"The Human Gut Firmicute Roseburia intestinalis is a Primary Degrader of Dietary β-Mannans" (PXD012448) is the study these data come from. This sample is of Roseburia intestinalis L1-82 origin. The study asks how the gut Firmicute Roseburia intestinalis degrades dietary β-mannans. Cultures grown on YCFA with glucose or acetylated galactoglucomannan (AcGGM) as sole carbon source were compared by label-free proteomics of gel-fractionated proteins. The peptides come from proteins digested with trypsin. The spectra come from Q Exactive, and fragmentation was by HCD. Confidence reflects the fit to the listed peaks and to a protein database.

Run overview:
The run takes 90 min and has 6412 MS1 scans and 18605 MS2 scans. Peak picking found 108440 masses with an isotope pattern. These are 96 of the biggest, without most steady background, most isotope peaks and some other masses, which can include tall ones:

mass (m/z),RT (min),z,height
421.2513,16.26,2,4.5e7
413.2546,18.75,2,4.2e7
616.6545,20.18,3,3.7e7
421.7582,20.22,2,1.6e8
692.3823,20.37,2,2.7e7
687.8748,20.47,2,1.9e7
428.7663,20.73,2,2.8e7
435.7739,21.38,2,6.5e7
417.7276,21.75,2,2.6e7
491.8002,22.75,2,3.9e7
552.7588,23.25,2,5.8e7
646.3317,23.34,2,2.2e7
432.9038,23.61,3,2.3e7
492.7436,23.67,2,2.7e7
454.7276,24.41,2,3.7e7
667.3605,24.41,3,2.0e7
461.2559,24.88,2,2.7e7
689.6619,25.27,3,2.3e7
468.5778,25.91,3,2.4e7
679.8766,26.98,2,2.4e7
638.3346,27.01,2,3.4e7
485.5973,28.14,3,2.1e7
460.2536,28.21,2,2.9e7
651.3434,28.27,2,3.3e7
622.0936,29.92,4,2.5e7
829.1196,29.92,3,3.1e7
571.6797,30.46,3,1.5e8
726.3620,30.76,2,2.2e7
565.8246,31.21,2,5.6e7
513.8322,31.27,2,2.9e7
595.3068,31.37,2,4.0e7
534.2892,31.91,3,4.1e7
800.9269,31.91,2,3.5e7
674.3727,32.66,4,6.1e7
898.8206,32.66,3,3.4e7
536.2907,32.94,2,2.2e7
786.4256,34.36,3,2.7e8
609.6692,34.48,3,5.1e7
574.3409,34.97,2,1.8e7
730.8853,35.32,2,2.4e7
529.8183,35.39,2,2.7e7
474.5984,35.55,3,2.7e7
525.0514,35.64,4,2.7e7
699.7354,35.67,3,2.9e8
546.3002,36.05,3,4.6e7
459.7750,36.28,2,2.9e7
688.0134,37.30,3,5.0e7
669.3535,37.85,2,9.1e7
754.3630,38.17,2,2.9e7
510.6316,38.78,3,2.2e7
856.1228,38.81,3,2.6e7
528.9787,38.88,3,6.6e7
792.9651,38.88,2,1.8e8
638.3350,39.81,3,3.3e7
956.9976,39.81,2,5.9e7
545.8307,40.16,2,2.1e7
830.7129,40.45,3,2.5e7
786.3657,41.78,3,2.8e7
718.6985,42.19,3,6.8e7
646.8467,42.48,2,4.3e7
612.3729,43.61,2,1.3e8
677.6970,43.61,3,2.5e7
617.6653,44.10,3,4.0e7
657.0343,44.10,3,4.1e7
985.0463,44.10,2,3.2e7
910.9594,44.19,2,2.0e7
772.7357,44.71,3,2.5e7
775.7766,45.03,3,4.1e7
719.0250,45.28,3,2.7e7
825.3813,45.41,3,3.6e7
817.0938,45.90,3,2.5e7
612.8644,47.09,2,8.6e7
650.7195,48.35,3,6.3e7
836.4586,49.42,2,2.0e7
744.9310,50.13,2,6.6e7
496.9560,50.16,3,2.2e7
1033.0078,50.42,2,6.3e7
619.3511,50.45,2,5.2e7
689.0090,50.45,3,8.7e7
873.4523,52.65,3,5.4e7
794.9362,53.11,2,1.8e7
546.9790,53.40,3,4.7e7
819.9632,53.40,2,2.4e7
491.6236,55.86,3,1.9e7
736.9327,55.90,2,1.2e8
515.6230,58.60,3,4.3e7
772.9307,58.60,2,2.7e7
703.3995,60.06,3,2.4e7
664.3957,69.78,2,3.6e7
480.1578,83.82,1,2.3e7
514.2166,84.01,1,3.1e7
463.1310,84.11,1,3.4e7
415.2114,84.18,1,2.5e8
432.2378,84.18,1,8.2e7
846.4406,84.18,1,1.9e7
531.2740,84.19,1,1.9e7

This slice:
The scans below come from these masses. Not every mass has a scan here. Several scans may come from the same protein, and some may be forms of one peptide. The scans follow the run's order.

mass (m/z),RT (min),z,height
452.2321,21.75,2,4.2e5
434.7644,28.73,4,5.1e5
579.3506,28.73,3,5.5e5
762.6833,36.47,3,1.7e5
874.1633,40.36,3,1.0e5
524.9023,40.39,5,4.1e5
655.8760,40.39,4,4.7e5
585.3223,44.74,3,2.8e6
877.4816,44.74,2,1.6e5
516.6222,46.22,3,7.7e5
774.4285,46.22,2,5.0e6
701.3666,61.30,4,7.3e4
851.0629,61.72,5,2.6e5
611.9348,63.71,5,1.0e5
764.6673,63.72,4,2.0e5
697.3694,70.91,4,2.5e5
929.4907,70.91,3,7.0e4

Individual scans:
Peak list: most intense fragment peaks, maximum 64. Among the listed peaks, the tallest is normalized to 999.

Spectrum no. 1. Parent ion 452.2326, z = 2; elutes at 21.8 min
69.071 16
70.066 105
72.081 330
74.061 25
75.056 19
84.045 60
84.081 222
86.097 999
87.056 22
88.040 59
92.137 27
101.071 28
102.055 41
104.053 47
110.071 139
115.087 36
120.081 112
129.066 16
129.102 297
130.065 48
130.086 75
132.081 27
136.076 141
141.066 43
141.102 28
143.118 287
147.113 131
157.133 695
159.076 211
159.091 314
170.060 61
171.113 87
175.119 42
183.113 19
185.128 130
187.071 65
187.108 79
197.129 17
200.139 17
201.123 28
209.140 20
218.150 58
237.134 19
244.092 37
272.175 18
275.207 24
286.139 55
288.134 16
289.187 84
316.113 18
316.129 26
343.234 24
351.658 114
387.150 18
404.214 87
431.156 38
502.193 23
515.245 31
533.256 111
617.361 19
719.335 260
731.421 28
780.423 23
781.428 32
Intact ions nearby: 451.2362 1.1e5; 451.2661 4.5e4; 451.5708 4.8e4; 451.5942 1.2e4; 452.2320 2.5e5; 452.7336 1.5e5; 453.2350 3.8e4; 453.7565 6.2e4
Peptide call: ALWEDAAK (firm, 99%)
Peak annotations: 147.113 is y1, 218.150 is y2, 289.187 is y3, 404.214 is y4, 533.256 is y5, 719.335 is y6, 185.128 is b2, 129.102 is y1-H2O, 130.086 is y1-NH3, 200.139 is y2-H2O, 201.123 is y2-NH3, 515.245 is y5-H2O, 351.658 is y6-NH3++, 157.133 is a2, 159.076 is internal DA-CO, 187.071 is internal DA, 288.134 is internal WE-CO, 316.113 is internal EDA, 316.129 is internal WE, 387.150 is internal EDAA, 431.156 is internal WED, 502.193 is internal WEDA, 84.045 is immonium E-H2O, 84.081 is immonium K-NH3, 86.097 is immonium L/I, 88.040 is immonium D, 102.055 is immonium E, 159.091 is immonium W

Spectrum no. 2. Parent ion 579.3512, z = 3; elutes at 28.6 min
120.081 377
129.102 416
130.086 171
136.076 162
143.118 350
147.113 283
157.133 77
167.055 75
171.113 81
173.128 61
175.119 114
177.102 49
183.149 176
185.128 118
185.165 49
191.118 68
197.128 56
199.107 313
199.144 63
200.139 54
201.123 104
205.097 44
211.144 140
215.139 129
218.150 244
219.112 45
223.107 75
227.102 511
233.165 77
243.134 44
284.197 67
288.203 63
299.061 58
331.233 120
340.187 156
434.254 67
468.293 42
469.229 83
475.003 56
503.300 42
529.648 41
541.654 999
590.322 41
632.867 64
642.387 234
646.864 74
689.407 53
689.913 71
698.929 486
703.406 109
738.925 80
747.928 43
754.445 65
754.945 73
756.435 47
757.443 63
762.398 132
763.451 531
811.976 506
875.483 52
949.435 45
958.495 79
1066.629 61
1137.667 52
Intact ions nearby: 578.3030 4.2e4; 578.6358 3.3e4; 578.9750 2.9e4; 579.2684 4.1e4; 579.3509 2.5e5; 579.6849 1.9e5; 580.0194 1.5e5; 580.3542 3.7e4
Peptide call: LPEIEIRKPESILAK (firm, 99%)
Peak annotations: 147.113 is y1, 218.150 is y2, 331.233 is y3, 757.443 is y7, 642.387 is y11++, 698.929 is y12++, 763.451 is y13++, 811.976 is y14++, 541.654 is y14+++, 211.144 is b2, 340.187 is b3, 646.864 is b11++, 703.406 is b12++, 129.102 is y1-H2O, 130.086 is y1-NH3, 200.139 is y2-H2O, 201.123 is y2-NH3, 754.445 is y13-H2O++, 183.149 is a2, 469.229 is internal PEIE, 754.945 is y13-H2O++ isotope

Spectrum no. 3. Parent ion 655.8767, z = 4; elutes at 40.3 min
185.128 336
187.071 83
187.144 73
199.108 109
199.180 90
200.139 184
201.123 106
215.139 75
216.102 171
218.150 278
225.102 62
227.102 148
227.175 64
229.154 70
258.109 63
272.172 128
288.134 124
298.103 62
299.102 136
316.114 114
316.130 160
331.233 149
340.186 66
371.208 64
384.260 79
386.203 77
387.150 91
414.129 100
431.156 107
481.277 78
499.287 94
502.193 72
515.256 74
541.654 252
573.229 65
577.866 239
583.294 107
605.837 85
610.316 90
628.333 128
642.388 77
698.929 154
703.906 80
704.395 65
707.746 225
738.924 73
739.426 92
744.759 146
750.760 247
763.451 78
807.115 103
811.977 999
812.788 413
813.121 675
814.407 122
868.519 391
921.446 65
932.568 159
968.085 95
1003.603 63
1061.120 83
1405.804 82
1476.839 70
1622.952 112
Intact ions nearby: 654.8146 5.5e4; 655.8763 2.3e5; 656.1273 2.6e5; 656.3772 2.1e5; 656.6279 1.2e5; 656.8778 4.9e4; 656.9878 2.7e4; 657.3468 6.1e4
Relative to scan 2, this peptide measures about 884.45 Da heavier. Recurring here: that scan's y2, y3, y11++, y12++, y13++, y14++ and y14+++.
Peptide call: ALWEDAAKLPEIEIRKPESILAK (firm, 99%)
Peak annotations: 218.150 is y2, 331.233 is y3, 577.866 is y10++, 642.388 is y11++, 698.929 is y12++, 763.451 is y13++, 1622.952 is y14, 811.977 is y14++, 541.654 is y14+++, 868.519 is y15++, 932.568 is y16++, 968.085 is y17++, 1003.603 is y18++, 1061.120 is y19++, 707.746 is y19+++, 750.760 is y20+++, 812.788 is y21+++, 185.128 is b2, 371.208 is b3, 200.139 is y2-H2O, 201.123 is y2-NH3, 187.071 is internal DA, 199.108 is internal PE-CO, 199.180 is internal IL-CO, 227.102 is internal PE, 227.175 is internal IL, 258.109 is internal DAA, 288.134 is internal WE-CO, 298.103 is internal EDA-H2O, 316.114 is internal EDA, 316.130 is internal WE, 340.186 is internal LPE, 384.260 is internal AAKL, 386.203 is internal DAAK, 387.150 is internal EDAA, 431.156 is internal WED, 502.193 is internal WEDA, 813.121 is y21+++ isotope

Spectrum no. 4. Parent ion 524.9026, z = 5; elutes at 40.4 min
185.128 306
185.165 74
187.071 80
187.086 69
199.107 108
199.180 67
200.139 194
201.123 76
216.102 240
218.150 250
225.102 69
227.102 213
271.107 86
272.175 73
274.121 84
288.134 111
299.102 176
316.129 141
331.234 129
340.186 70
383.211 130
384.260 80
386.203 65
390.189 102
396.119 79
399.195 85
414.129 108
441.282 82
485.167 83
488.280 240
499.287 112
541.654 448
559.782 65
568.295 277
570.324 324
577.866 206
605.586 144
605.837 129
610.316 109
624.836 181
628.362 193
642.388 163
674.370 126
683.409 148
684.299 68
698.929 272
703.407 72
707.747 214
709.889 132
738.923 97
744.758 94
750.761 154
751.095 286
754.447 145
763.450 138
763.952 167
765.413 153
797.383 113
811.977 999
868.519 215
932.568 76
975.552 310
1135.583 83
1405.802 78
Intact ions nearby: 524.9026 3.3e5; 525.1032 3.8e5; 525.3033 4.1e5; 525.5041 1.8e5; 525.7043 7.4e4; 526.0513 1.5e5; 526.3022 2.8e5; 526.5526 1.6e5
The same neutral mass as scan 3, in a different charge state and at about the same time. The peaks in common include scan 3's y12++, y13++, y14++, y14+++, y15++, y16++, y19+++ and y20+++.
Peptide call: ALWEDAAKLPEIEIRKPESILAK (firm, 99%)
Peak annotations: 218.150 is y2, 331.234 is y3, 577.866 is y10++, 642.388 is y11++, 698.929 is y12++, 763.450 is y13++, 811.977 is y14++, 541.654 is y14+++, 868.519 is y15++, 932.568 is y16++, 707.747 is y19+++, 750.761 is y20+++, 185.128 is b2, 200.139 is y2-H2O, 201.123 is y2-NH3, 754.447 is y13-H2O++, 340.186 is internal LPE, 384.260 is internal AAKL, 386.203 is internal DAAK, 751.095 is y20+++ isotope, 763.952 is y13++ isotope

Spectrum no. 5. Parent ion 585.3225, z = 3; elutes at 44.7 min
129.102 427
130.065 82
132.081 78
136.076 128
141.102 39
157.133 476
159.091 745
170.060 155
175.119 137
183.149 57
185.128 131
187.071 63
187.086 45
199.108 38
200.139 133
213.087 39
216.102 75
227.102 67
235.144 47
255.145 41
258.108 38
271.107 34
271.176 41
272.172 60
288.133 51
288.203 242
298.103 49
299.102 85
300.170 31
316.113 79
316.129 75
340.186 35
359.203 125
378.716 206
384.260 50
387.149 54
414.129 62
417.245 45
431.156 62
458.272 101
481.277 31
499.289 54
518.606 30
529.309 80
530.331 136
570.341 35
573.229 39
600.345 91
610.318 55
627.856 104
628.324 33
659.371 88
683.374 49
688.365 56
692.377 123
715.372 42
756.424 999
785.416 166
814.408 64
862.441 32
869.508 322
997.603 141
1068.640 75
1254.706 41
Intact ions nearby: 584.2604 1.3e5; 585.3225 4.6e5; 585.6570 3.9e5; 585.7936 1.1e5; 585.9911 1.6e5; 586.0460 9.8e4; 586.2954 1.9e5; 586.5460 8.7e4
Compared with scan 1, this peptide measures about 850.50 Da heavier. The peaks in common include that scan's b2. Shifted by that mass: that scan's y1 to 997.603 (y8 here), y2 to 1068.640 (y9 here), y4 to 1254.706 (y11 here).
Peptide call: ALWEDAAKLPEIEIR (firm, 99%)
Peak annotations: 175.119 is y1, 288.203 is y2, 417.245 is y3, 530.331 is y4, 659.371 is y5, 756.424 is y6, 378.716 is y6++, 869.508 is y7, 997.603 is y8, 1068.640 is y9, 570.341 is y10++, 1254.706 is y11, 627.856 is y11++, 692.377 is y12++, 785.416 is y13++, 185.128 is b2, 271.176 is y2-NH3, 683.374 is y12-H2O++, 157.133 is a2, 187.071 is internal DA, 199.108 is internal PE-CO, 200.139 is internal AK, 227.102 is internal PE, 258.108 is internal DAA, 288.133 is internal WE-CO, 298.103 is internal EDA-H2O, 300.170 is internal LW, 316.113 is internal EDA, 316.129 is internal WE, 340.186 is internal LPE, 384.260 is internal AAKL, 387.149 is internal EDAA, 431.156 is internal WED, 159.091 is immonium W

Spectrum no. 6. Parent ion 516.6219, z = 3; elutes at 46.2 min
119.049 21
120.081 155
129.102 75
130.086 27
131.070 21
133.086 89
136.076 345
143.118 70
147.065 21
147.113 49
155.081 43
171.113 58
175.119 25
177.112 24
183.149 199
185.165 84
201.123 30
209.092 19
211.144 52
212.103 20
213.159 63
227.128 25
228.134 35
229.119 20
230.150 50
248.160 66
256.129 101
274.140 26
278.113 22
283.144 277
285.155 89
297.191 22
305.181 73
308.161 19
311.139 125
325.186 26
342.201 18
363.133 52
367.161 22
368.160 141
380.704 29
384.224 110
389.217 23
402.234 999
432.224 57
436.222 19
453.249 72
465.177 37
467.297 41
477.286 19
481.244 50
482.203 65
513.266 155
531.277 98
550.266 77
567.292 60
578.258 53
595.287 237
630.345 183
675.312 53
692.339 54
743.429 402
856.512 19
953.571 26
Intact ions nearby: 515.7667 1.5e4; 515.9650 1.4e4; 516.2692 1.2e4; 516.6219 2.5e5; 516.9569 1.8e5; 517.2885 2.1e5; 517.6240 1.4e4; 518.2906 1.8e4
Peptide call: YFGINPIIVEPGTK (firm, 99%)
Peak annotations: 147.113 is y1, 248.160 is y2, 305.181 is y3, 402.234 is y4, 531.277 is y5, 630.345 is y6, 743.429 is y7, 856.512 is y8, 953.571 is y9, 477.286 is y9++, 311.139 is b2, 368.160 is b3, 481.244 is b4, 595.287 is b5, 692.339 is b6, 129.102 is y1-H2O, 130.086 is y1-NH3, 230.150 is y2-H2O, 384.224 is y4-H2O, 513.266 is y5-H2O, 578.258 is b5-NH3, 675.312 is b6-NH3, 283.144 is a2, 453.249 is a4, 567.292 is a5, 143.118 is internal GI-CO, 155.081 is internal PG, 171.113 is internal GI, 183.149 is internal PI-CO, 185.165 is internal IV-CO, 201.123 is internal VE-CO, 211.144 is internal PI, 212.103 is internal NP, 213.159 is internal IV, 228.134 is internal IN, 229.119 is internal VE, 256.129 is internal PGT, 285.155 is internal GIN, 325.186 is internal INP, 342.201 is internal IVE, 432.224 is internal FGIN, 120.081 is immonium F, 136.076 is immonium Y

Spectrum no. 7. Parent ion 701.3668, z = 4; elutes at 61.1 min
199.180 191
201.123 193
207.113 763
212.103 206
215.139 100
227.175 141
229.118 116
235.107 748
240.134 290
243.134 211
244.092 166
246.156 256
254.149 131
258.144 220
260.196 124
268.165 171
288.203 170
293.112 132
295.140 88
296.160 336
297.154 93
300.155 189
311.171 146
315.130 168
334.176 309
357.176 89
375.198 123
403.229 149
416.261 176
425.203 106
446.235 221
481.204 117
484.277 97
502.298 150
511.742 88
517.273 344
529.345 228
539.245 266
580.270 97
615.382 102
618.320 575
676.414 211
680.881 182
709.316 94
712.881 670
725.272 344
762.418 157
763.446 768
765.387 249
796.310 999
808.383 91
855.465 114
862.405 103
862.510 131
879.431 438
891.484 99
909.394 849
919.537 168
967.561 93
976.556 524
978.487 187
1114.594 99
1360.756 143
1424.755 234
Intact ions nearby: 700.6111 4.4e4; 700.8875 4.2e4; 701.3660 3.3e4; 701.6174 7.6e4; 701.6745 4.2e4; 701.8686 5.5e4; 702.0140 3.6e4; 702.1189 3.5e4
Peptide call: HDDIEDAIIASVVPNVM(ox)HSLEGAIIK (good, 90%)
Peak annotations: 260.196 is y2, 967.561 is y9, 484.277 is y9++, 1114.594 is y10, 1424.755 is y13, 712.881 is y13++, 762.418 is y14++, 855.465 is y16++, 481.204 is b4, 725.272 is b6, 796.310 is b7, 909.394 is b8, 511.742 is b9++, 1360.756 is y13-CH4SO, 680.881 is y13-CH4SO++, 240.134 is internal ASV-H2O, 258.144 is internal ASV, 300.155 is internal DAI, 311.171 is internal VPN

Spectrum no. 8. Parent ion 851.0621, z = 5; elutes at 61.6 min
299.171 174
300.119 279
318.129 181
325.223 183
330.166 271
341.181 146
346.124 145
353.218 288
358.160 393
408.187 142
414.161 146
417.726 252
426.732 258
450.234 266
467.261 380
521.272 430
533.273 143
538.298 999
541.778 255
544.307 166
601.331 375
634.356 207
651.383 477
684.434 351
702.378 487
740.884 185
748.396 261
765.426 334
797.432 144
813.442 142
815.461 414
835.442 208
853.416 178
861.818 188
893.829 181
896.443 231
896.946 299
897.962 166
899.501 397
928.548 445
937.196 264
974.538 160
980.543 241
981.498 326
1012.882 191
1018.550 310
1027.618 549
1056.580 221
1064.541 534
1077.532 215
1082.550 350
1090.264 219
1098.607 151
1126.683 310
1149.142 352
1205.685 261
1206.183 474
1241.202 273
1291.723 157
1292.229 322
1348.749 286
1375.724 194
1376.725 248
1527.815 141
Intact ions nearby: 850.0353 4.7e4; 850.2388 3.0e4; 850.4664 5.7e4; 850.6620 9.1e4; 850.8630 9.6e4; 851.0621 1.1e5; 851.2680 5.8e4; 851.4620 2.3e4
Peptide call: LPEIEIRKPESILAKETISSM(ox)QAGLVYGQIGQTEYIVK as its M+3 isotope (speculative, 15%); alternatively LPEIEIRKPESILAKETISSM(ox)Q(deam)AGLVYGQIGQTEYIVK as its M+2 isotope (speculative, 10%); alternatively LPEIEIRKPESILAKETISSM(ox)QAGLVYGQ(deam)IGQTEYIVK as its M+2 isotope (speculative, 10%); alternatively LPEIEIRKPESILAKETISSM(ox)QAGLVYGQIGQ(deam)TEYIVK as its M+2 isotope (speculative, 5%)
Either deamidation, or the instrument picked a heavier isotope.
Peak annotations under the best match: 651.383 is y5, 1205.685 is b10, 634.356 is y5-NH3, 740.884 is y13-NH3++, 797.432 is y14-NH3++

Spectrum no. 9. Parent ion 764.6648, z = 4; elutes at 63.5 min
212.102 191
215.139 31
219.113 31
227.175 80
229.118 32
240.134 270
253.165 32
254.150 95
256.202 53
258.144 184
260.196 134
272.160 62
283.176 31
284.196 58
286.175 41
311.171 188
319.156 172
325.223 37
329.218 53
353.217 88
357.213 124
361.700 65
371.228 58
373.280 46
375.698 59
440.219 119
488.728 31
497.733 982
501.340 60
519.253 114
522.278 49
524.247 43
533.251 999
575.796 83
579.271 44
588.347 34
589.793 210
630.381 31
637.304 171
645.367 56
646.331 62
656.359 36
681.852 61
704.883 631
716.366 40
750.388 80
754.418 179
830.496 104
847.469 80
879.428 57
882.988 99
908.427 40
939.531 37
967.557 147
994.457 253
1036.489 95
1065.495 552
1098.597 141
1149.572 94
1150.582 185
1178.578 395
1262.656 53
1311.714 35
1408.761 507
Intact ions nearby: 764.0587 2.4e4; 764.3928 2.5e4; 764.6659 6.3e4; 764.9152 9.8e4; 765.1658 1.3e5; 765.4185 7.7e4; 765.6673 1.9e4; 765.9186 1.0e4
Peptide call: IRHDDIEDAIIASVVPNVMHSLEGAIIK (firm, 99%)
Peak annotations: 260.196 is y2, 373.280 is y3, 501.340 is y5, 630.381 is y6, 830.496 is y8, 967.557 is y9, 1098.597 is y10, 1311.714 is y12, 656.359 is y12++, 1408.761 is y13, 704.883 is y13++, 754.418 is y14++, 847.469 is y16++, 882.988 is y17++, 939.531 is y18++, 522.278 is b4, 637.304 is b5, 319.156 is b5++, 750.388 is b6, 375.698 is b6++, 879.428 is b7, 440.219 is b7++, 994.457 is b8, 497.733 is b8++, 1065.495 is b9, 533.251 is b9++, 1178.578 is b10, 589.793 is b10++, 646.331 is b11++, 681.852 is b12++, 253.165 is b2-NH3, 488.728 is b8-H2O++, 524.247 is b9-H2O++, 716.366 is b13-H2O++, 1150.582 is a10, 212.102 is internal PN, 227.175 is internal II, 229.118 is internal DI, 240.134 is internal ASV-H2O, 254.150 is internal IAS-H2O, 258.144 is internal ASV, 272.160 is internal IAS, 286.175 is internal SVV, 311.171 is internal VPN, 357.213 is internal ASVV, 371.228 is internal IASV, 579.271 is internal PNVMH

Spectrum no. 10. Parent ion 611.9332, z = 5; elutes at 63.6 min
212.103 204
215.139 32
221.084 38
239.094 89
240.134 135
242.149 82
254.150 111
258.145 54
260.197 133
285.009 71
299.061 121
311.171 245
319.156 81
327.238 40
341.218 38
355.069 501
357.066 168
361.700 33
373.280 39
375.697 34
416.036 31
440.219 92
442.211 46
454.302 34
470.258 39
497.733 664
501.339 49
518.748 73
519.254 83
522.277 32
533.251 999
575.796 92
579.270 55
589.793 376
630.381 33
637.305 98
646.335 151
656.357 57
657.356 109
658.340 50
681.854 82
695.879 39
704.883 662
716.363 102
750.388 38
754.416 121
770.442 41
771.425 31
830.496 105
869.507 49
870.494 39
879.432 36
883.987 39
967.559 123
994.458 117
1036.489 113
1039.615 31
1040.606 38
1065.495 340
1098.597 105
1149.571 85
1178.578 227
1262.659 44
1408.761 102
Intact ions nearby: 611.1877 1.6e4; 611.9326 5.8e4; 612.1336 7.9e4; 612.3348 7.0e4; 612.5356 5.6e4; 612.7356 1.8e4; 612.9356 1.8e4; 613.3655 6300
The same neutral mass as scan 9, in a different charge state and at about the same time. The peaks in common include that scan's y6, y8, y9, y10, y12++, y13, y13++ and y14++.
Peptide call: IRHDDIEDAIIASVVPNVMHSLEGAIIK (firm, 99%)
Peak annotations: 260.197 is y2, 373.280 is y3, 501.339 is y5, 630.381 is y6, 830.496 is y8, 967.559 is y9, 1098.597 is y10, 656.357 is y12++, 1408.761 is y13, 704.883 is y13++, 470.258 is y13+++, 754.416 is y14++, 522.277 is b4, 637.305 is b5, 319.156 is b5++, 750.388 is b6, 375.697 is b6++, 879.432 is b7, 440.219 is b7++, 994.458 is b8, 497.733 is b8++, 1065.495 is b9, 533.251 is b9++, 1178.578 is b10, 589.793 is b10++, 646.335 is b11++, 681.854 is b12++, 695.879 is y13-H2O++, 716.363 is b13-H2O++, 212.103 is internal PN, 240.134 is internal ASV-H2O, 242.149 is internal GAI, 258.145 is internal ASV, 311.171 is internal VPN, 442.211 is internal PNVM, 579.270 is internal PNVMH

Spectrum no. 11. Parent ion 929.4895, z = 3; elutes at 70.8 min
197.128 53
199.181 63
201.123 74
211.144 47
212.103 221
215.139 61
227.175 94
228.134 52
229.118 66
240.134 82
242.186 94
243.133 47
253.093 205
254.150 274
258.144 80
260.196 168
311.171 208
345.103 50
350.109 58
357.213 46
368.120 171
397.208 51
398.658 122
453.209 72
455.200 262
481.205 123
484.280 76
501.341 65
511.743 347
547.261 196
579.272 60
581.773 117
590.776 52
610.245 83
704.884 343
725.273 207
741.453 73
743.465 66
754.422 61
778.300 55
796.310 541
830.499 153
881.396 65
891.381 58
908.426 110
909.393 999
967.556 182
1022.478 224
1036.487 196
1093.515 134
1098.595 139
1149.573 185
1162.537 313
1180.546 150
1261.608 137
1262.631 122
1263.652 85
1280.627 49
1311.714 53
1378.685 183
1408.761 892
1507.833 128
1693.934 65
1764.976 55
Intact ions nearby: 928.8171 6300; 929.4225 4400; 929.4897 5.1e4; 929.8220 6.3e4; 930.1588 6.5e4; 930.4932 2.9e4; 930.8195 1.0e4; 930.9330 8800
Relative to scan 7, this peptide measures about 15.99 Da lighter. Recurring here: that scan's b4, b6, b7, b8, b9++, y2, y9 and y9++. Moved by the same mass, divided by the ion's charge: scan 7's y10 to 1098.595, y13 to 1408.761, y13++ to 704.884, y14++ to 754.422.
Peptide call: HDDIEDAIIASVVPNVMHSLEGAIIK (firm, 99%)
Peak annotations: 260.196 is y2, 501.341 is y5, 743.465 is y7, 830.499 is y8, 967.556 is y9, 484.280 is y9++, 1098.595 is y10, 1311.714 is y12, 1408.761 is y13, 704.884 is y13++, 1507.833 is y14, 754.422 is y14++, 1693.934 is y16, 1764.976 is y17, 253.093 is b2, 368.120 is b3, 481.205 is b4, 610.245 is b5, 725.273 is b6, 796.310 is b7, 398.658 is b7++, 909.393 is b8, 455.200 is b8++, 1022.478 is b9, 511.743 is b9++, 1093.515 is b10, 547.261 is b10++, 1180.546 is b11, 590.776 is b11++, 1378.685 is b13, 242.186 is y2-H2O, 350.109 is b3-H2O, 778.300 is b7-H2O, 891.381 is b8-H2O, 1162.537 is b11-H2O, 581.773 is b11-H2O++, 1261.608 is b12-H2O, 453.209 is a4, 881.396 is a8, 197.128 is internal VP, 199.181 is internal II-CO, 201.123 is internal SL, 212.103 is internal PN, 215.139 is internal IE-CO, 227.175 is internal II, 229.118 is internal DI, 240.134 is internal ASV-H2O, 243.133 is internal IE, 258.144 is internal ASV, 311.171 is internal VPN, 357.213 is internal ASVV, 579.272 is internal PNVMH

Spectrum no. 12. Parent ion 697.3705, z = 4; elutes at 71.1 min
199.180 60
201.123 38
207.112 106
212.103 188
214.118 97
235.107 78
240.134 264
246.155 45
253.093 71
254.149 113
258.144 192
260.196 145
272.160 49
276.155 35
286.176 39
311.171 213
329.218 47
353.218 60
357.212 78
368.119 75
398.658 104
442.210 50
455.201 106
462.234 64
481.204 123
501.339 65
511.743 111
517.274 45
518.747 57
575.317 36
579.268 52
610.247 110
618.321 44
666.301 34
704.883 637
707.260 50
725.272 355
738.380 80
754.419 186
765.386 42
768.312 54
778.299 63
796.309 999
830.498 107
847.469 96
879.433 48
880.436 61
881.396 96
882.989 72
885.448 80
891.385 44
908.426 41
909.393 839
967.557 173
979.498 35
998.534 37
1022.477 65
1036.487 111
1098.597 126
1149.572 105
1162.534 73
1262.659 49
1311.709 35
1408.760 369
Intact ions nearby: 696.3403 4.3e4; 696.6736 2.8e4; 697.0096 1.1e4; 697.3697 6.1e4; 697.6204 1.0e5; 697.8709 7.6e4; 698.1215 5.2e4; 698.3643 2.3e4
The same neutral mass as scan 11, at another charge and at about the same time. The peaks in common include scan 11's y5, y8, y9, y10, y12, y13, y13++ and y14++.
Peptide call: HDDIEDAIIASVVPNVMHSLEGAIIK (firm, 99%)
Peak annotations: 260.196 is y2, 501.339 is y5, 830.498 is y8, 967.557 is y9, 1098.597 is y10, 1311.709 is y12, 1408.760 is y13, 704.883 is y13++, 754.419 is y14++, 847.469 is y16++, 882.989 is y17++, 253.093 is b2, 368.119 is b3, 481.204 is b4, 610.247 is b5, 725.272 is b6, 796.309 is b7, 398.658 is b7++, 909.393 is b8, 455.201 is b8++, 1022.477 is b9, 511.743 is b9++, 707.260 is b6-H2O, 778.299 is b7-H2O, 891.385 is b8-H2O, 1162.534 is b11-H2O, 768.312 is a7, 881.396 is a8, 201.123 is internal SL, 212.103 is internal PN, 214.118 is internal NV, 240.134 is internal ASV-H2O, 254.149 is internal IAS-H2O, 258.144 is internal ASV, 272.160 is internal IAS, 286.176 is internal SVV, 311.171 is internal VPN, 357.212 is internal ASVV, 442.210 is internal PNVM, 579.268 is internal PNVMH, 666.301 is internal PNVMHS

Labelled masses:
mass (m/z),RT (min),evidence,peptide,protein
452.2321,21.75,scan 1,ALWEDAAK,coaX
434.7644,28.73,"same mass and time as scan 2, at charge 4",LPEIEIRKPESILAK,coaX
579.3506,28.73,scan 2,LPEIEIRKPESILAK,coaX
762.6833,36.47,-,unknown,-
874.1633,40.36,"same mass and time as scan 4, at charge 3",ALWEDAAKLPEIEIRKPESILAK,coaX
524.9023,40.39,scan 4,ALWEDAAKLPEIEIRKPESILAK,coaX
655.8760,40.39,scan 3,ALWEDAAKLPEIEIRKPESILAK,coaX
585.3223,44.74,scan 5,ALWEDAAKLPEIEIR,coaX
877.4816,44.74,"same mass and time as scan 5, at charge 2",ALWEDAAKLPEIEIR,coaX
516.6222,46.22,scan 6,YFGINPIIVEPGTK,coaX
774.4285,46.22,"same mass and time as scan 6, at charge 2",YFGINPIIVEPGTK,coaX
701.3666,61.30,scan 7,HDDIEDAIIASVVPNVM(ox)HSLEGAIIK,coaX
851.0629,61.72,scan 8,LPEIEIRKPESILAKETISSM(ox)QAGLVYGQIGQTEYIVK as its M+3 isotope (only a guess),"coaX, if the peptide is right"
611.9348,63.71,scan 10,IRHDDIEDAIIASVVPNVMHSLEGAIIK,coaX
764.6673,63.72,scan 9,IRHDDIEDAIIASVVPNVMHSLEGAIIK,coaX
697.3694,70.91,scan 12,HDDIEDAIIASVVPNVMHSLEGAIIK,coaX
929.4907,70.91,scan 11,HDDIEDAIIASVVPNVMHSLEGAIIK,coaX

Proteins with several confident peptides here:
- Scans 1, 2, 3, 4, 5, 6, 7, 9, 10, 11 and 12: 7 peptides of Type III pantothenate kinase (coaX, C7G5P8). These scans cover residues 52-93 and 160-182 of its 263 residues. Scan 8 may belong here too.